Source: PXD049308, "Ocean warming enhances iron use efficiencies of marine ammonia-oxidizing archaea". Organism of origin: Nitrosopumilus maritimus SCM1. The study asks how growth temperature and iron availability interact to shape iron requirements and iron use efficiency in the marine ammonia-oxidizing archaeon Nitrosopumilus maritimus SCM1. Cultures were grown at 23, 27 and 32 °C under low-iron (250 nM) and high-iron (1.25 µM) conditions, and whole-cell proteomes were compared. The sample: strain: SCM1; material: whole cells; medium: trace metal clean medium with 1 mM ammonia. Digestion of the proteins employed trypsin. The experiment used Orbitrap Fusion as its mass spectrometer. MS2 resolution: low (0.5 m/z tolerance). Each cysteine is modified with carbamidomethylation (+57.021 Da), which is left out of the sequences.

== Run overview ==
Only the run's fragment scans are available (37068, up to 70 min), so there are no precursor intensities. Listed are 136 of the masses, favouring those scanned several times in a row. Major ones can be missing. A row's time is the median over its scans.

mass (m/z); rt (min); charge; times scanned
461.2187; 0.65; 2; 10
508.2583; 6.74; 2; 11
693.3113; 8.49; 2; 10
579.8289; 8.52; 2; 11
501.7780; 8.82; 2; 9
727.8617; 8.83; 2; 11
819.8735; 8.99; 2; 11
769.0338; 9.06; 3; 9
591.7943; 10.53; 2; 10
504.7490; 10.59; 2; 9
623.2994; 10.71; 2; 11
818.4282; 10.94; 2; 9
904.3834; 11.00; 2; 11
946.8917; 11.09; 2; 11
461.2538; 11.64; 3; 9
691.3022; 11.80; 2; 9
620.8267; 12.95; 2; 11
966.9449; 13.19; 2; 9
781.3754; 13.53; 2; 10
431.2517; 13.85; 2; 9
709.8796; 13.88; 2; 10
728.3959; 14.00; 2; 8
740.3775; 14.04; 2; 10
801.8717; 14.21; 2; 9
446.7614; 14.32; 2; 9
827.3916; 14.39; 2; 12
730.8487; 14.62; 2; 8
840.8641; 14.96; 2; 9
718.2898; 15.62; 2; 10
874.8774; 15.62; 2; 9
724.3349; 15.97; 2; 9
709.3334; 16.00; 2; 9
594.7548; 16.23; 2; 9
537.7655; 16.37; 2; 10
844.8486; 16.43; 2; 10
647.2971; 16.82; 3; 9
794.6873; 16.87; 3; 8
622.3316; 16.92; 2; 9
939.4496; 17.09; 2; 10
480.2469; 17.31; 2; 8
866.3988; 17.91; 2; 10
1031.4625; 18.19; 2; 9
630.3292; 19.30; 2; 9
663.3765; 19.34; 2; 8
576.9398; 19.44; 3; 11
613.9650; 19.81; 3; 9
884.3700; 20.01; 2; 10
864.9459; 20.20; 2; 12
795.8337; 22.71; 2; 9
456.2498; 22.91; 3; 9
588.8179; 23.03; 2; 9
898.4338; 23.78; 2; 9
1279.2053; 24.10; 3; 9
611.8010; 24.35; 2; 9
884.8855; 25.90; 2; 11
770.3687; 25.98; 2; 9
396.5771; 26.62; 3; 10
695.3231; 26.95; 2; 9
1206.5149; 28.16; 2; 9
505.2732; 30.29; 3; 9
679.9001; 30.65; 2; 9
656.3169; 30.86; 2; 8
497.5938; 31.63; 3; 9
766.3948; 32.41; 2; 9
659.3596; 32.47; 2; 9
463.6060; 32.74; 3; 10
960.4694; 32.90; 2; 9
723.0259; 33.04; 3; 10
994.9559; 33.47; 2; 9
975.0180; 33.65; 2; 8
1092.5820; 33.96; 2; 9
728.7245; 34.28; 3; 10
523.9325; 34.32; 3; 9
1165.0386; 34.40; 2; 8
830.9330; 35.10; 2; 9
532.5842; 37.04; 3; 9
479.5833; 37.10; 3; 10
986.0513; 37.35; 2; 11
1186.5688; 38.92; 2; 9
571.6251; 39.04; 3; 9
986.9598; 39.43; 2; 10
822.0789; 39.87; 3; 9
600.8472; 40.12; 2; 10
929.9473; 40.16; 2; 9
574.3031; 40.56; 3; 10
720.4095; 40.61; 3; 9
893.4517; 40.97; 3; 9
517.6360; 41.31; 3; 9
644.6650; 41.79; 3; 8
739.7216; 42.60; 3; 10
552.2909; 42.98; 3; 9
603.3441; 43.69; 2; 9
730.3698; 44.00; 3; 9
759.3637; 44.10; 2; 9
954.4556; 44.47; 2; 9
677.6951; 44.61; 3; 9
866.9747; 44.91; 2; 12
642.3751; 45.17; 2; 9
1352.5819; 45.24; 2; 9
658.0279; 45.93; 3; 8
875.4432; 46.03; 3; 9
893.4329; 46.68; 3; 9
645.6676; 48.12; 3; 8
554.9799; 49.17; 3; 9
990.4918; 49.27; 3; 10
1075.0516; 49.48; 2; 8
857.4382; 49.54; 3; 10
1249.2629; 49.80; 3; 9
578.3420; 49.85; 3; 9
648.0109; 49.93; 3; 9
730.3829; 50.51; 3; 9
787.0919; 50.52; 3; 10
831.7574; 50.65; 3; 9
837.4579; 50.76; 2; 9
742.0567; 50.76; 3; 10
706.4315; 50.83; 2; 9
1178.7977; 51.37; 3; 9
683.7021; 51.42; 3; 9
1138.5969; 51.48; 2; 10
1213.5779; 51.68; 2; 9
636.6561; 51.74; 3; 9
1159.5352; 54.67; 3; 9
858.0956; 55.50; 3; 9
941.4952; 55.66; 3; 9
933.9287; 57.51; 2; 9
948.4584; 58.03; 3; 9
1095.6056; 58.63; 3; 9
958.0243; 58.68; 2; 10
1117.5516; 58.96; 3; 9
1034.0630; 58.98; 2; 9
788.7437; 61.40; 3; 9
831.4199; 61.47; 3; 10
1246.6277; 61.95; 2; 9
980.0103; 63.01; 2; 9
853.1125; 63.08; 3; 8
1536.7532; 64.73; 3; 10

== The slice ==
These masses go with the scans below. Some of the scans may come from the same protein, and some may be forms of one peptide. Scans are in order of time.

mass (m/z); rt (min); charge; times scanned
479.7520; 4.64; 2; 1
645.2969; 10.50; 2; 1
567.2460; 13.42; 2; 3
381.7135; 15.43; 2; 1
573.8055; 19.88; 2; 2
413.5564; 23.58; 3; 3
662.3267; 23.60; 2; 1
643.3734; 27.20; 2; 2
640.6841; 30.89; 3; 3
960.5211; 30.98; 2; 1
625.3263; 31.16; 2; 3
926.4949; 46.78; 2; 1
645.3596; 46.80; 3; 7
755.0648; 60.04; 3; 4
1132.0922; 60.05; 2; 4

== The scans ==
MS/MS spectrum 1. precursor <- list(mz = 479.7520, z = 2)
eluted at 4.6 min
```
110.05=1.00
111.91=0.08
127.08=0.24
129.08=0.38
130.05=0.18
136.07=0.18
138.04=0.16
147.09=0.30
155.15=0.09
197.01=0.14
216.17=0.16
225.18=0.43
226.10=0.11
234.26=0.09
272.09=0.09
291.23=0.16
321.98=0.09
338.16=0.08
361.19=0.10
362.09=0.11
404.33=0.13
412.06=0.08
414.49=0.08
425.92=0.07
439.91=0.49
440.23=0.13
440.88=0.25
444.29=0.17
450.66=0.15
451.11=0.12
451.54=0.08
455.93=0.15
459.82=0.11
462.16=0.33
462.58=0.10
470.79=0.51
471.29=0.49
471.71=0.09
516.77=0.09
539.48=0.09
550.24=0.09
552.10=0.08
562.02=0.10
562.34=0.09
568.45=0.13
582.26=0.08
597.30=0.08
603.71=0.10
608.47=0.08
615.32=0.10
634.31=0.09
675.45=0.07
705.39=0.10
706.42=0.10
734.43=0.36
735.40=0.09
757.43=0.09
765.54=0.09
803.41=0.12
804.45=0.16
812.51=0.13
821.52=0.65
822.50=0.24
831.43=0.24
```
First choice: HSATLSAGSK (prob. 99%)
Identified fragments: 821.52 -> y9 | 470.79 -> p-H2O^2 | 225.18 -> b2 | 129.08 -> y1-H2O | 734.43 -> y8 | 147.09 -> y1 | 822.50 -> y9+i | 291.23 -> y3 | 804.45 -> y9-NH3 | 216.17 -> y2-H2O or y5-H2O^2 | 812.51 -> b9 | 562.34 -> y6 | 735.40 -> y8+i | 234.26 -> y2 | 597.30 -> b6

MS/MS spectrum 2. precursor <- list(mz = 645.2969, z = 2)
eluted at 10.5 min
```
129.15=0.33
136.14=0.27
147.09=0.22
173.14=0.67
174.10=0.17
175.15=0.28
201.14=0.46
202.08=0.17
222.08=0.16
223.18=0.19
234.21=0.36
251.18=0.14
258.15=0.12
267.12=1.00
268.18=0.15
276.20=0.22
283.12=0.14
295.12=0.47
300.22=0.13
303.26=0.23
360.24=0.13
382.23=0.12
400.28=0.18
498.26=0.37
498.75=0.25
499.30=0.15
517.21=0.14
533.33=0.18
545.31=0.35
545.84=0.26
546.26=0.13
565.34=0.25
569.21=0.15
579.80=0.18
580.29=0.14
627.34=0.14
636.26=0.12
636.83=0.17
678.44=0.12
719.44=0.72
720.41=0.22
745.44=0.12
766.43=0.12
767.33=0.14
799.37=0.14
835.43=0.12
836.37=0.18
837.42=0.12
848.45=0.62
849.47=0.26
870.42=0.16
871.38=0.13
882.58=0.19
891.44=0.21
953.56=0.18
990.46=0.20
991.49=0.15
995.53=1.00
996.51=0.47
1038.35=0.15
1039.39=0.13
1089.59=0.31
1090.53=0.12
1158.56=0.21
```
First choice: MYFEGETEKR (prob. 99%)
Identified fragments: 267.12 -> a2 | 995.53 -> y8 | 719.44 -> y6 | 848.45 -> y7 | 295.12 -> b2 | 996.51 -> y8+i | 498.26 -> y8^2 | 175.15 -> y1 | 136.14 -> imm Y | 849.47 -> y7+i | 303.26 -> y2 | 720.41 -> y6+i | 1158.56 -> y9 | 533.33 -> y4 | 579.80 -> y9^2 | 360.24 -> y6^2 | 636.26 -> p-H2O^2

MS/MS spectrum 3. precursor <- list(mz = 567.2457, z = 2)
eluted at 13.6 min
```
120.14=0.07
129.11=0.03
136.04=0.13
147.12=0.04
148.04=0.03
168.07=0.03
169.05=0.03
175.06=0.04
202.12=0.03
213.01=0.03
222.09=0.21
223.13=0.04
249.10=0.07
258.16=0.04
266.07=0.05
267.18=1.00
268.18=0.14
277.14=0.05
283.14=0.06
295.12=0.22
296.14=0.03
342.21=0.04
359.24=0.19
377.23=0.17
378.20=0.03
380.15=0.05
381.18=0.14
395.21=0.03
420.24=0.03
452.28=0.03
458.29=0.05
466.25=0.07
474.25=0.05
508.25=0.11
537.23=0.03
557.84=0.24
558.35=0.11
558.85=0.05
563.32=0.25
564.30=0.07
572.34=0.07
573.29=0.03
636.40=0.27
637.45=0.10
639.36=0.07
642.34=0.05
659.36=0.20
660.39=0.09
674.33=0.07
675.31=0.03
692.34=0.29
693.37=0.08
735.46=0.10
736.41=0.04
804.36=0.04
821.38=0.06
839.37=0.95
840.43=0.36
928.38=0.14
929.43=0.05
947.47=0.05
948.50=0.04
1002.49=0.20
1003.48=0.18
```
Relative to scan 2, this peptide measures about 156.10 Da lighter. The peaks in common include scan 2's b2. Shifted by that mass: scan 2's y2 to 147.12 (y1 here), y4 to 377.23 (y3 here), y6 to 563.32 (y5 here), y7 to 692.34 (y6 here), y8 to 839.37 (y7 here).
First choice: MYFEGETEK (prob. 99%)
Identified fragments: 267.18 -> a2 | 839.37 -> y7 | 840.43 -> y7+i | 692.34 -> y6 | 563.32 -> y5 | 295.12 -> b2 | 1002.49 -> y8 | 359.24 -> y3-H2O | 377.23 -> y3 | 136.04 -> imm Y | 558.35 -> p-H2O^2 | 693.37 -> y6+i | 564.30 -> y5+i | 120.14 -> imm F | 674.33 -> y6-H2O | 821.38 -> y7-H2O | 277.14 -> b2-H2O | 258.16 -> y2-H2O | 147.12 -> y1 | 129.11 -> y1-H2O | 378.20 -> y3+i | 420.24 -> y7^2

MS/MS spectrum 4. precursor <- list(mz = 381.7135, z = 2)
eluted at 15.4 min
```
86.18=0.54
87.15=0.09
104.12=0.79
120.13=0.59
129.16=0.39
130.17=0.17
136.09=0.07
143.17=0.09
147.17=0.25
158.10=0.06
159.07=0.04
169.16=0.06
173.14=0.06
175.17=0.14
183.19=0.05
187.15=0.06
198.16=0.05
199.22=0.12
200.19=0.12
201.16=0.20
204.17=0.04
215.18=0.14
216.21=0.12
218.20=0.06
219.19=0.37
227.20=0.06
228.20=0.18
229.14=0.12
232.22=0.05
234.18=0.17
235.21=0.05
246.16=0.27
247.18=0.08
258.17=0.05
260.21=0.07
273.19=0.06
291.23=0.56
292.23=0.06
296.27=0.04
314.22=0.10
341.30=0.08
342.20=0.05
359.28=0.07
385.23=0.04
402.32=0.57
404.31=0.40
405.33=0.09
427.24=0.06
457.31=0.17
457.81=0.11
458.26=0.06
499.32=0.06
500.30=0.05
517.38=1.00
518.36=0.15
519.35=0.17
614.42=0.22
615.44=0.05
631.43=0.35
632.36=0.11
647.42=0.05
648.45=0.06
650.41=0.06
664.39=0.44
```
First choice: MNLLGSK (prob. 99%)
Identified fragments: 517.38 -> y5 | 291.23 -> y3 | 86.18 -> imm L/I | 404.31 -> y4 | 129.16 -> y1-H2O | 631.43 -> y6 | 246.16 -> b2 | 147.17 -> y1 | 614.42 -> y6-NH3 | 228.20 -> b2-H2O | 234.18 -> y2 | 518.36 -> y5+i | 632.36 -> y6+i | 405.33 -> y4+i | 341.30 -> b3-H2O | 359.28 -> b3 | 273.19 -> y3-H2O | 499.32 -> y5-H2O | 218.20 -> a2 | 615.44 -> y6-NH3+i

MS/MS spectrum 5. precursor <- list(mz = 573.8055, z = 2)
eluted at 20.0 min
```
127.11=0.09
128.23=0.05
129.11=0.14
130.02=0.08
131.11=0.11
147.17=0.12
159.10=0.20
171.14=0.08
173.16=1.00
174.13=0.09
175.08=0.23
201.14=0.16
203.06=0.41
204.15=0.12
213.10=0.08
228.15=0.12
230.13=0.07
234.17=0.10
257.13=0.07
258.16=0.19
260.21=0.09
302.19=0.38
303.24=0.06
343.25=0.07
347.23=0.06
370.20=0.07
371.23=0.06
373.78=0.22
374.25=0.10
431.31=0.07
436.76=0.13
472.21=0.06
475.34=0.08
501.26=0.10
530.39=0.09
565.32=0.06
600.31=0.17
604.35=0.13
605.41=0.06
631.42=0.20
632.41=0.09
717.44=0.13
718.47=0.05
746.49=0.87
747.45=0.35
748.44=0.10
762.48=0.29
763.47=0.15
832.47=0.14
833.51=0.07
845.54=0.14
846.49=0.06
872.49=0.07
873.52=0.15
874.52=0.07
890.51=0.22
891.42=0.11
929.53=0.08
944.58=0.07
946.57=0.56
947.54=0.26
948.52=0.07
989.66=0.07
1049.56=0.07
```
First choice: SINDLEQLSK (prob. 99%)
Identified fragments: 173.16 -> a2 | 946.57 -> y8 | 947.54 -> y8+i | 201.14 -> b2 | 129.11 -> y1-H2O | 832.47 -> y7 | 717.44 -> y6 | 604.35 -> y5 | 147.17 -> y1 | 234.17 -> y2 | 530.39 -> y9^2 | 929.53 -> y8-NH3 | 475.34 -> y4 | 833.51 -> y7+i | 605.41 -> y5+i | 347.23 -> y3 | 718.47 -> y6+i

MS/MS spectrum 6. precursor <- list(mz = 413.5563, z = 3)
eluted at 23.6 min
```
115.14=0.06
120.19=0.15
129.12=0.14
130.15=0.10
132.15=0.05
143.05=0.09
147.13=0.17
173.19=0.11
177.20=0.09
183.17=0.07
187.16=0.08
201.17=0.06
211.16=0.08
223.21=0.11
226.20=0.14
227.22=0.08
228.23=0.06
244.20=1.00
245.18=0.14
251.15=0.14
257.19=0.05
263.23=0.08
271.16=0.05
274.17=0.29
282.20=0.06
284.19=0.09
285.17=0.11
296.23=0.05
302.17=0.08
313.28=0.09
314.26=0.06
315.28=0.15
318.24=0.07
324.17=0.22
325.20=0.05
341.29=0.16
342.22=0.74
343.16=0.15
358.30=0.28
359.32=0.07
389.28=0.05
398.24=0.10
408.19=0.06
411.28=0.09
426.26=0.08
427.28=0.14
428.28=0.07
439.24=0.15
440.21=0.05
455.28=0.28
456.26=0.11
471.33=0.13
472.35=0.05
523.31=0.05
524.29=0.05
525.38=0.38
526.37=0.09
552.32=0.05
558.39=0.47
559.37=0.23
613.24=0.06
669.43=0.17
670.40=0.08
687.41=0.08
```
First choice: GFHLPESINPK (prob. 99%)
Identified fragments: 244.20 -> y2 | 342.22 -> b3 | 558.39 -> y5 | 358.30 -> y3 | 455.28 -> b4 | 559.37 -> y5+i | 324.17 -> b3-H2O | 147.13 -> y1 | 341.29 -> b6^2 or y3-NH3 | 120.19 -> imm F | 226.20 -> y2-H2O | 427.28 -> a4 | 129.12 -> y1-H2O | 471.33 -> y4 | 456.26 -> b4+i | 177.20 -> a2 | 687.41 -> y6 | 187.16 -> b2-H2O | 359.32 -> y3+i | 472.35 -> y4+i | 552.32 -> b5

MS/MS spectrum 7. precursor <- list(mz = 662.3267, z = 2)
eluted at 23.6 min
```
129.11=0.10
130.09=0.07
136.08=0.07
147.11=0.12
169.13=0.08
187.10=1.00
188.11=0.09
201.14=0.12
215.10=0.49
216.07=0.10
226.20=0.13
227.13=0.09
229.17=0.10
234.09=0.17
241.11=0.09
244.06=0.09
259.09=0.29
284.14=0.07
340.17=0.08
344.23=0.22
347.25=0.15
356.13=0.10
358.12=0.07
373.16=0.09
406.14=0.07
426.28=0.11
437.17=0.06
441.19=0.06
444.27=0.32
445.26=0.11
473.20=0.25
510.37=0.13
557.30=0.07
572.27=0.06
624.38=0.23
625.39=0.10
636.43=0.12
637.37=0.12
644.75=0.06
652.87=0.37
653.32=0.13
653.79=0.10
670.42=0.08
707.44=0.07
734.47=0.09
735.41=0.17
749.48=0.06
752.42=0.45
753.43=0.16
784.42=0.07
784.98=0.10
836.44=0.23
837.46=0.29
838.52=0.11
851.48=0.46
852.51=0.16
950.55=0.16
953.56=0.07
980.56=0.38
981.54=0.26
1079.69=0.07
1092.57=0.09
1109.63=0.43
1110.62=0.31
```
First choice: DVEEVQNYLSK (prob. 99%)
Identified fragments: 187.10 -> a2 | 215.10 -> b2 | 851.48 -> y7 | 752.42 -> y6 | 1109.63 -> y9 | 980.56 -> y8 | 652.87 -> p-H2O^2 | 1110.62 -> y9+i | 981.54 -> y8+i | 473.20 -> b4 | 624.38 -> y5 | 344.23 -> b3 | 735.41 -> y6-NH3 | 234.09 -> y2 | 753.43 -> y6+i | 852.51 -> y7+i | 347.25 -> y3 | 510.37 -> y4 | 147.11 -> y1 | 426.28 -> y7^2 | 129.11 -> y1-H2O | 625.39 -> y5+i | 1092.57 -> y9-NH3 | 136.08 -> imm Y | 572.27 -> b5

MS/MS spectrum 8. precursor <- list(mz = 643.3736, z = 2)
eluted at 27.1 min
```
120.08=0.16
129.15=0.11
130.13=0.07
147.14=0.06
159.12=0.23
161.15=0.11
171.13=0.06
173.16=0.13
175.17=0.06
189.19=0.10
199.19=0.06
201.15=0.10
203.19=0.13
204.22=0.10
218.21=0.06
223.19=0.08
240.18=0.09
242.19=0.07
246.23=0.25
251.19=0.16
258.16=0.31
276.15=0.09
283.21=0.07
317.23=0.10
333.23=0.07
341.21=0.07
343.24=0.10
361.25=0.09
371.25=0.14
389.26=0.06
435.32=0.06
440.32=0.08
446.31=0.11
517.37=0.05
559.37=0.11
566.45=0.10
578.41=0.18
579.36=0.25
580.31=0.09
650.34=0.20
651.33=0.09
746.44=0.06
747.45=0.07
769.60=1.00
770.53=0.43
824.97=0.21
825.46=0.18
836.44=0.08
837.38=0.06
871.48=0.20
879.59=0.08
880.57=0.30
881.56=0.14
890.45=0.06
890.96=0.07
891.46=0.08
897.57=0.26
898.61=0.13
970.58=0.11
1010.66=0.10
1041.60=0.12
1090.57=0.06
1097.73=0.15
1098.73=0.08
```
First choice: TSSIQPILLEGK (prob. 99%)
Identified fragments: 769.60 -> y7 | 770.53 -> y7+i | 258.16 -> b3-H2O | 880.57 -> y8-NH3 | 897.57 -> y8 | 1097.73 -> y10 | 881.56 -> y8-NH3+i | 371.25 -> b4-H2O | 898.61 -> y8+i | 559.37 -> y5 | 446.31 -> y4 | 129.15 -> y1-H2O | 161.15 -> a2 | 189.19 -> b2 | 204.22 -> y2 | 1010.66 -> y9 | 276.15 -> b3 | 361.25 -> a4 | 440.32 -> y8-H2O^2 | 879.59 -> y8-H2O | 1098.73 -> y10+i | 333.23 -> y3 | 147.14 -> y1 | 389.26 -> b4 | 171.13 -> b2-H2O | 517.37 -> b5

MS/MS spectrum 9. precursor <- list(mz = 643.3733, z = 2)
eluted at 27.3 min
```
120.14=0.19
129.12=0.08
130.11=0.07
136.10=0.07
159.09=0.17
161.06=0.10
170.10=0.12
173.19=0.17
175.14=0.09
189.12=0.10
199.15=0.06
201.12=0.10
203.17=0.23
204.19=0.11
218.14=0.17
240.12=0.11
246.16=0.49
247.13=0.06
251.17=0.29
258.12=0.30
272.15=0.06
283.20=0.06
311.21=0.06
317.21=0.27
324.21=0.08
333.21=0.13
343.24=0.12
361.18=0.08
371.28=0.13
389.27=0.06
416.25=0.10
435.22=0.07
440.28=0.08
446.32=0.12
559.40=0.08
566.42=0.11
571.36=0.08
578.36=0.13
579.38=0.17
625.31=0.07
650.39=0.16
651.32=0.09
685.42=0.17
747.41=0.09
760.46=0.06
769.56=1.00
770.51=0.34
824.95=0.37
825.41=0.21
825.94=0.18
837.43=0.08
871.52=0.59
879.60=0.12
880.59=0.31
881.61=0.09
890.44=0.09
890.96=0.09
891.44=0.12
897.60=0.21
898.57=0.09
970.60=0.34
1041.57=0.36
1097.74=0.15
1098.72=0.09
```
The same precursor as scan 8 and at about the same time. Recurring here: scan 8's b2, b4, y3, y4, y5, y7, y8 and y10.
First choice: TSSIQPILLEGK (prob. 99%)
Identified fragments: 769.56 -> y7 | 770.51 -> y7+i | 880.59 -> y8-NH3 | 258.12 -> b3-H2O | 897.60 -> y8 | 1097.74 -> y10 | 333.21 -> y3 | 371.28 -> b4-H2O | 879.60 -> y8-H2O | 446.32 -> y4 | 161.06 -> a2 | 189.12 -> b2 | 898.57 -> y8+i | 1098.72 -> y10+i | 881.61 -> y8-NH3+i | 559.40 -> y5 | 129.12 -> y1-H2O | 440.28 -> y8-H2O^2 | 361.18 -> a4 | 389.27 -> b4

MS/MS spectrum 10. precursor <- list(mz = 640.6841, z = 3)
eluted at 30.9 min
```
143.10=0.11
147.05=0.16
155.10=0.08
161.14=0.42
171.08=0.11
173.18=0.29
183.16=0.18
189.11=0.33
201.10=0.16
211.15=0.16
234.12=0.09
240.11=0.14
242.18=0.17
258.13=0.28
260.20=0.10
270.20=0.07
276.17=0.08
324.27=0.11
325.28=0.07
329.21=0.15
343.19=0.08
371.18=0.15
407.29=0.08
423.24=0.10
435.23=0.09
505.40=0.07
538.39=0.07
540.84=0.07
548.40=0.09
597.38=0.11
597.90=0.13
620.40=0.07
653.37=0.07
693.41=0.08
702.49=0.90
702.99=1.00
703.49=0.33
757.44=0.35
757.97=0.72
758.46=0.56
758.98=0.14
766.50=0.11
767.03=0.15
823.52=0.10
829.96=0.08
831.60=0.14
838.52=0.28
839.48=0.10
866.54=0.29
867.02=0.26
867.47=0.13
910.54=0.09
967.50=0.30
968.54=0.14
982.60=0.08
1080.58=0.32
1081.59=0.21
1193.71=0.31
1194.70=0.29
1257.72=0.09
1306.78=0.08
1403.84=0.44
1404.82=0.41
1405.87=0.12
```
Against scan 8, the neutral mass is about 634.30 Da heavier. The peaks in common include scan 8's b2, b3 and y1. Shifted by that mass: scan 8's y2 to 838.52 (y7 here), y3 to 967.50 (y8 here), y4 to 1080.58 (y9 here), y5 to 1193.71 (y10 here), y7 to 1403.84 (y12 here).
First choice: TSSIQPILLEGKDDYIK (prob. 99%)
Identified fragments: 702.49 -> y12^2 | 1403.84 -> y12 | 161.14 -> a2 | 1404.82 -> y12+i | 757.44 -> y13-H2O^2 | 189.11 -> b2 | 1080.58 -> y9 | 1193.71 -> y10 | 967.50 -> y8 | 866.54 -> y15^2 | 1194.70 -> y10+i | 258.13 -> b3-H2O | 838.52 -> y7 | 1081.59 -> y9+i | 242.18 -> y2-H2O | 147.05 -> y1 | 371.18 -> b4-H2O | 968.54 -> y8+i | 766.50 -> y13^2 | 171.08 -> b2-H2O | 597.38 -> y10^2 or b6-NH3 | 839.48 -> y7+i | 260.20 -> y2 | 423.24 -> y3 | 693.41 -> y12-H2O^2 | 276.17 -> b3 | 1306.78 -> y11 | 653.37 -> y5 | 505.40 -> y13-H2O^3 | 538.39 -> y4 | 540.84 -> y9^2

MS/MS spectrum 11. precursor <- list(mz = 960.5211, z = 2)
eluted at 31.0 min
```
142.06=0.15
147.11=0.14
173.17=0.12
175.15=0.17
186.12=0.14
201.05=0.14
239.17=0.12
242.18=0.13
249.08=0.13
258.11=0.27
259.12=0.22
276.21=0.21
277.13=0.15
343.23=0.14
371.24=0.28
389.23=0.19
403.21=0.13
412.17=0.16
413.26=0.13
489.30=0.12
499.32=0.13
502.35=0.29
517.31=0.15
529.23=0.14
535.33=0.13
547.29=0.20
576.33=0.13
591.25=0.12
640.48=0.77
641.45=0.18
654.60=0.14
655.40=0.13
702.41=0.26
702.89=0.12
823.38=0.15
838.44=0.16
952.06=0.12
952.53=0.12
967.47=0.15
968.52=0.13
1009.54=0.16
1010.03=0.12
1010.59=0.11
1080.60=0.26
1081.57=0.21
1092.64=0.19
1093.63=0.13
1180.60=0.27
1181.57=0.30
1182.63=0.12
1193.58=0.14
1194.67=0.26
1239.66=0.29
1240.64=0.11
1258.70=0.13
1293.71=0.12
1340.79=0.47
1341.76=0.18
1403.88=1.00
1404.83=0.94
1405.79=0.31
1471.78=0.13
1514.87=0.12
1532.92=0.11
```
Same neutral mass as scan 10, in a different charge state and at about the same time. Recurring here: scan 10's b3, y1, y7, y8, y9, y10, y12 and y12^2.
First choice: TSSIQPILLEGKDDYIK (prob. 99%)
Identified fragments: 1403.88 -> y12 | 1404.83 -> y12+i | 371.24 -> b4-H2O | 258.11 -> b3-H2O | 1080.60 -> y9 | 702.41 -> y12^2 | 1081.57 -> y9+i | 276.21 -> b3 | 389.23 -> b4 | 838.44 -> y7 | 823.38 -> b8-NH3 or y14^2 | 967.47 -> y8 | 517.31 -> b5 | 147.11 -> y1 | 1193.58 -> y10 | 499.32 -> b5-H2O | 242.18 -> y2-H2O | 1514.87 -> y13-NH3 | 489.30 -> a5

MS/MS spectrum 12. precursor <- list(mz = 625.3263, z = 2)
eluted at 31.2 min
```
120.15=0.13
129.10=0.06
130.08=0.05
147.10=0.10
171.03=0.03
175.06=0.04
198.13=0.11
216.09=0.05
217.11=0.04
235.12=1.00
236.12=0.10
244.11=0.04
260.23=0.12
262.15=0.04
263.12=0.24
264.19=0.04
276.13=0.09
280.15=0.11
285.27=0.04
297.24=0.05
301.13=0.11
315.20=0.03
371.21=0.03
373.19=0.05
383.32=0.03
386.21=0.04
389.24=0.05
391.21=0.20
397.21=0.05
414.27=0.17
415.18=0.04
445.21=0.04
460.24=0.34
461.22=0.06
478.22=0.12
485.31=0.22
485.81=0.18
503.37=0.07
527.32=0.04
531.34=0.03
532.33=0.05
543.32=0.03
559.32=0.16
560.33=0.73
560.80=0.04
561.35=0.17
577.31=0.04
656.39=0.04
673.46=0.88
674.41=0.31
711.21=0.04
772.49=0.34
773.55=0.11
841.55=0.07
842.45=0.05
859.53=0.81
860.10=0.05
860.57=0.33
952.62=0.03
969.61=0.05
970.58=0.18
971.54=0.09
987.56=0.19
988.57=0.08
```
First choice: DFQSVIGNEIK (prob. 99%)
Identified fragments: 235.12 -> a2 | 673.46 -> y6 | 859.53 -> y8 | 560.33 -> y5 | 772.49 -> y7 | 460.24 -> b4-H2O | 674.41 -> y6+i | 263.12 -> b2 | 485.31 -> y4-H2O or y9-H2O^2 | 391.21 -> b3 | 987.56 -> y9 | 970.58 -> y9-NH3 | 559.32 -> b5-H2O | 120.15 -> imm F | 478.22 -> b4 | 260.23 -> y2 | 773.55 -> y7+i | 147.10 -> y1 | 971.54 -> y9-NH3+i | 988.57 -> y9+i | 503.37 -> y4 | 841.55 -> y8-H2O | 129.10 -> y1-H2O | 373.19 -> b3-H2O | 969.61 -> y9-H2O | 389.24 -> y3 | 656.39 -> y6-NH3 | 577.31 -> b5 | 371.21 -> y3-H2O | 543.32 -> y5-NH3

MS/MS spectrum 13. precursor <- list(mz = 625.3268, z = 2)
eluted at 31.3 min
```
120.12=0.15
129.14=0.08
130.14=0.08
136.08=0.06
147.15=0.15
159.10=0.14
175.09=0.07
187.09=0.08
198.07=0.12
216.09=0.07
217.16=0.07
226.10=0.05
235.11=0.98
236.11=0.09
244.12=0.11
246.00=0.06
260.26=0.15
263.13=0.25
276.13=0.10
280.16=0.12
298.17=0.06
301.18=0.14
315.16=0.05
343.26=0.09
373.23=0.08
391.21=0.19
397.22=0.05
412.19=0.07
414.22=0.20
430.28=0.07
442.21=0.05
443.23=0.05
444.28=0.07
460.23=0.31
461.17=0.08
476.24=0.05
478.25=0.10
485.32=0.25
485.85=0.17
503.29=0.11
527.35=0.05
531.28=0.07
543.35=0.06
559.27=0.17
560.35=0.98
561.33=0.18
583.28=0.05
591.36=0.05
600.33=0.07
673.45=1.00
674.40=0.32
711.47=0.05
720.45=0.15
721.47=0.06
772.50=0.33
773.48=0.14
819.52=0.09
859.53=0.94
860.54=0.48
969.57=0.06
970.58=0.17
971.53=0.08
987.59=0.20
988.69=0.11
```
The same precursor as scan 12 and at about the same time. Recurring here: that scan's y1, y2, y4, y5, y6, y7, y8 and y9.
First choice: DFQSVIGNEIK (prob. 99%)
Identified fragments: 673.45 -> y6 | 235.11 -> a2 | 560.35 -> y5 | 859.53 -> y8 | 860.54 -> y8+i | 772.50 -> y7 | 674.40 -> y6+i | 460.23 -> b4-H2O | 263.13 -> b2 | 485.32 -> y4-H2O or y9-H2O^2 | 987.59 -> y9 | 391.21 -> b3 | 561.33 -> y5+i | 559.27 -> b5-H2O | 970.58 -> y9-NH3 | 260.26 -> y2 | 120.12 -> imm F | 147.15 -> y1 | 773.48 -> y7+i | 988.69 -> y9+i | 503.29 -> y4 | 478.25 -> b4 | 971.53 -> y9-NH3+i | 129.14 -> y1-H2O | 373.23 -> b3-H2O | 430.28 -> y8^2 | 969.57 -> y9-H2O | 543.35 -> y5-NH3

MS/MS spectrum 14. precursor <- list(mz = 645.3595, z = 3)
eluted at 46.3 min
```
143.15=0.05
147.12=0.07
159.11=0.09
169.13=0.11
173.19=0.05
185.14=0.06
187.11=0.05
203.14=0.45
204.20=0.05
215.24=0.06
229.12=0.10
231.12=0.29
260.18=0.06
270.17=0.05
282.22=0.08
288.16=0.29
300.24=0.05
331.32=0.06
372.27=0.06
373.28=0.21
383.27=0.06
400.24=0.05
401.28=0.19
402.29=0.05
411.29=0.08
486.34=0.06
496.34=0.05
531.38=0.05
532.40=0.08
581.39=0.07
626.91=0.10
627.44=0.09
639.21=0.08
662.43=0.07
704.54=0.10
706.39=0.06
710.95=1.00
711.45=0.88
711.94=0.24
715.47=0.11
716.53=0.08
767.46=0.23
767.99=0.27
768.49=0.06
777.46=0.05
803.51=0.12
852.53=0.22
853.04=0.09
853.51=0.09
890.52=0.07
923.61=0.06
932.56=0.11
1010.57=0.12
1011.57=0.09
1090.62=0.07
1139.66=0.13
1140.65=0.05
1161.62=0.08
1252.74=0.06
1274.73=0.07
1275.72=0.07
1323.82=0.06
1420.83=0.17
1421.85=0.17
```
First choice: TEGIIPALESAHAIAEAIK (prob. 99%)
Identified fragments: 710.95 -> y14^2 | 203.14 -> a2 | 231.12 -> b2 | 288.16 -> b3 | 767.46 -> y15^2 or a8 | 852.53 -> y8 | 373.28 -> a4 | 401.28 -> b4 | 1421.85 -> y14+i | 1420.83 -> y14 | 1139.66 -> y11 | 1010.57 -> y10 | 715.47 -> y7 | 626.91 -> y12^2 | 662.43 -> y13^2 | 147.12 -> y1 | 1252.74 -> y12 | 1323.82 -> y13 | 383.27 -> b4-H2O | 331.32 -> y3 | 486.34 -> a5 | 923.61 -> y9 | 777.46 -> b8-H2O | 1140.65 -> y11+i | 531.38 -> y5 | 402.29 -> b4+i | 270.17 -> b3-H2O | 496.34 -> b5-H2O

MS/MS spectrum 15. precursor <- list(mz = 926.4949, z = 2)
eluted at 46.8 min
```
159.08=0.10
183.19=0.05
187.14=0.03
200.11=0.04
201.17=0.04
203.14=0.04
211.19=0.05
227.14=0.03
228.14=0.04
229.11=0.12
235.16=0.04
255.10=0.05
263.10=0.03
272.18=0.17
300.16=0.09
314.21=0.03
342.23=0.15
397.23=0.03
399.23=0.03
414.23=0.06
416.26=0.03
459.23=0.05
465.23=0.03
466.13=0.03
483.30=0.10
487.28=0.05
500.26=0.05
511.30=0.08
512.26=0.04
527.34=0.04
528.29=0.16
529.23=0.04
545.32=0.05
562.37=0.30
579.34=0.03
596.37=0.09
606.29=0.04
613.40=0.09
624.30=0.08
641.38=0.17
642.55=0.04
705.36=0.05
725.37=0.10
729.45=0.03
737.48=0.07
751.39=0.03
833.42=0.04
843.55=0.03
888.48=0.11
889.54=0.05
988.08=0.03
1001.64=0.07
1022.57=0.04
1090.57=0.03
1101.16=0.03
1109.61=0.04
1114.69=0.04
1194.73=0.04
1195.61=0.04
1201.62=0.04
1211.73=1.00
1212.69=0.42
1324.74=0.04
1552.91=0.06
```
First choice: WINNIPIIYYPNGFK (prob. 99%)
Identified fragments: 1211.73 -> y10 | 1212.69 -> y10+i | 562.37 -> y5 | 641.38 -> b5 | 272.18 -> a2 | 528.29 -> b4 | 888.48 -> y7 | 725.37 -> y6 | 613.40 -> a5 | 300.16 -> b2 | 511.30 -> b4-NH3 | 624.30 -> b5-NH3 | 1001.64 -> y8 | 1552.91 -> y13 | 414.23 -> b3 | 889.54 -> y7+i | 545.32 -> y5-NH3 | 500.26 -> a4 | 1114.69 -> y9 | 642.55 -> b5+i | 1324.74 -> y11 | 529.23 -> b4+i | 1109.61 -> b9-H2O | 606.29 -> y10^2 | 1194.73 -> y10-NH3 | 397.23 -> b3-NH3 | 465.23 -> y4

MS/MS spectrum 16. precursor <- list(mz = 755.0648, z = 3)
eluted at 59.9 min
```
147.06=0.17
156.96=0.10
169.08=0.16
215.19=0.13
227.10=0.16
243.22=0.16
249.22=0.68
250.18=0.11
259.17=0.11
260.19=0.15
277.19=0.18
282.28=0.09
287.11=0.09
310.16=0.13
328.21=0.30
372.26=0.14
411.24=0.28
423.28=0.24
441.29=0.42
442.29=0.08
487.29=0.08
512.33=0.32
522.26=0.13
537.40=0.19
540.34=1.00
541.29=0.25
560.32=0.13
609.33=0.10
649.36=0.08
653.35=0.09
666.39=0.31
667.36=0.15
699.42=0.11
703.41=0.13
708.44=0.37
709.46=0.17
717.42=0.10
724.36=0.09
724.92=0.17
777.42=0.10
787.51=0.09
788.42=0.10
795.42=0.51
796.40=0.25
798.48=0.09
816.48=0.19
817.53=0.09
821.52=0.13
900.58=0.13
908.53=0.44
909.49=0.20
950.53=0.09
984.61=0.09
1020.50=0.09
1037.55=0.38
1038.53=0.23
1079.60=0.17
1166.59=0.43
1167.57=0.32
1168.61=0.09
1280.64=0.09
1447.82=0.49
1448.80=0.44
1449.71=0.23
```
First choice: YIPETLVPAIEELEENYLK (prob. 99%)
Identified fragments: 540.34 -> b10-H2O^2 | 249.22 -> a2 | 795.42 -> y6 | 1447.82 -> y12 | 1448.80 -> y12+i | 908.53 -> y7 | 1166.59 -> y9 | 1037.55 -> y8 | 1167.57 -> y9+i | 666.39 -> y5 | 796.40 -> y6+i | 423.28 -> y3 | 1038.53 -> y8+i | 909.49 -> y7+i | 537.40 -> y4 | 816.48 -> b7 | 277.19 -> b2 | 1079.60 -> b10-H2O | 147.06 -> y1 | 243.22 -> y2-NH3 | 260.19 -> y2 | 667.36 -> y5+i | 821.52 -> y14-H2O^2 | 699.42 -> b6-H2O | 259.17 -> b2-H2O | 777.42 -> y6-H2O | 717.42 -> b6 | 798.48 -> b7-H2O | 984.61 -> b9 | 817.53 -> b7+i | 724.36 -> y12^2 | 1020.50 -> y8-NH3 | 649.36 -> y5-NH3

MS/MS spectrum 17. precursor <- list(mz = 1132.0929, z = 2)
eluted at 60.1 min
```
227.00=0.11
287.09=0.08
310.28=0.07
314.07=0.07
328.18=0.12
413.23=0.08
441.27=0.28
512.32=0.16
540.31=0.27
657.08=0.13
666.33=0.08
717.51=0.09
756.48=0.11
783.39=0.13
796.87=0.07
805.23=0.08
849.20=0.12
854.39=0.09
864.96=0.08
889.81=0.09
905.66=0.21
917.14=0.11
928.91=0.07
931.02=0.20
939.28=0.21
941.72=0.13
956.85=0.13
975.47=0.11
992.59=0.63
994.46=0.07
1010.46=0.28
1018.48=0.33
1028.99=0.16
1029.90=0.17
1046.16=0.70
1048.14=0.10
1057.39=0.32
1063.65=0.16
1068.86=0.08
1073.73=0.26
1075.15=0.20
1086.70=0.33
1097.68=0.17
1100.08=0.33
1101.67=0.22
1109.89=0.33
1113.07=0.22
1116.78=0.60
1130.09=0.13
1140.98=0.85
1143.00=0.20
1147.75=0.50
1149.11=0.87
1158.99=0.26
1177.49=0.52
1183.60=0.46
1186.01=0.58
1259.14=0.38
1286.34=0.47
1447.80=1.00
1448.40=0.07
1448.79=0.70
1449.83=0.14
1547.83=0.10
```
Same neutral mass as scan 16, in a different charge state and at about the same time. The peaks in common include that scan's b6, y5 and y12.
First choice: YIPETLVPAIEELEENYLK (prob. 90%)
Identified fragments: 1447.80 -> y12 | 1097.68 -> b10 | 717.51 -> b6 | 666.33 -> y5 | 994.46 -> y17^2

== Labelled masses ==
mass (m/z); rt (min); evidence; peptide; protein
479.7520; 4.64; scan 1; HSATLSAGSK; trpB
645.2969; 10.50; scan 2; MYFEGETEKR; Proton-translocating NADH-quinone oxidoreductase, chain N (A9A3Z8)
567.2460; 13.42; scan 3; MYFEGETEK; Proton-translocating NADH-quinone oxidoreductase, chain N (A9A3Z8)
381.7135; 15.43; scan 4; MNLLGSK; trpB
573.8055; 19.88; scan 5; SINDLEQLSK; Transcriptional regulator, RpiR family (A9A1U2)
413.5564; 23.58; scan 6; GFHLPESINPK; Transcriptional regulator, RpiR family (A9A1U2)
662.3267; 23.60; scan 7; DVEEVQNYLSK; trpB
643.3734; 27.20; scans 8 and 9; TSSIQPILLEGK; Transcriptional regulator, RpiR family (A9A1U2)
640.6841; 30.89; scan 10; TSSIQPILLEGKDDYIK; Transcriptional regulator, RpiR family (A9A1U2)
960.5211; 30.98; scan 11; TSSIQPILLEGKDDYIK; Transcriptional regulator, RpiR family (A9A1U2)
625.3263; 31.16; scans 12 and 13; DFQSVIGNEIK; trpB
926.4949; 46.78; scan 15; WINNIPIIYYPNGFK; Transcriptional regulator, RpiR family (A9A1U2)
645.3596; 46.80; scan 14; TEGIIPALESAHAIAEAIK; trpB
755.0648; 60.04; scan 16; YIPETLVPAIEELEENYLK; trpB
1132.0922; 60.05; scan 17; YIPETLVPAIEELEENYLK; trpB

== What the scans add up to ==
- Scans 1, 4, 7, 12, 13, 14, 16 and 17: 6 peptides of Tryptophan synthase beta chain (trpB, A9A2A0). These scans cover residues 16-34, 150-156, 204-214, 266-275, 341-359 and 381-391 of its 395 residues.
- Scans 2 and 3: 2 peptides of Proton-translocating NADH-quinone oxidoreductase, chain N (Nmar_0286, A9A3Z8). These scans cover residues 440-449 of its 494 residues.
- Scans 5, 6, 8, 9, 10, 11 and 15: 5 peptides of Transcriptional regulator, RpiR family (Nmar_0167, A9A1U2). These scans cover residues 62-72, 159-168, 187-201 and 238-254 of its 323 residues.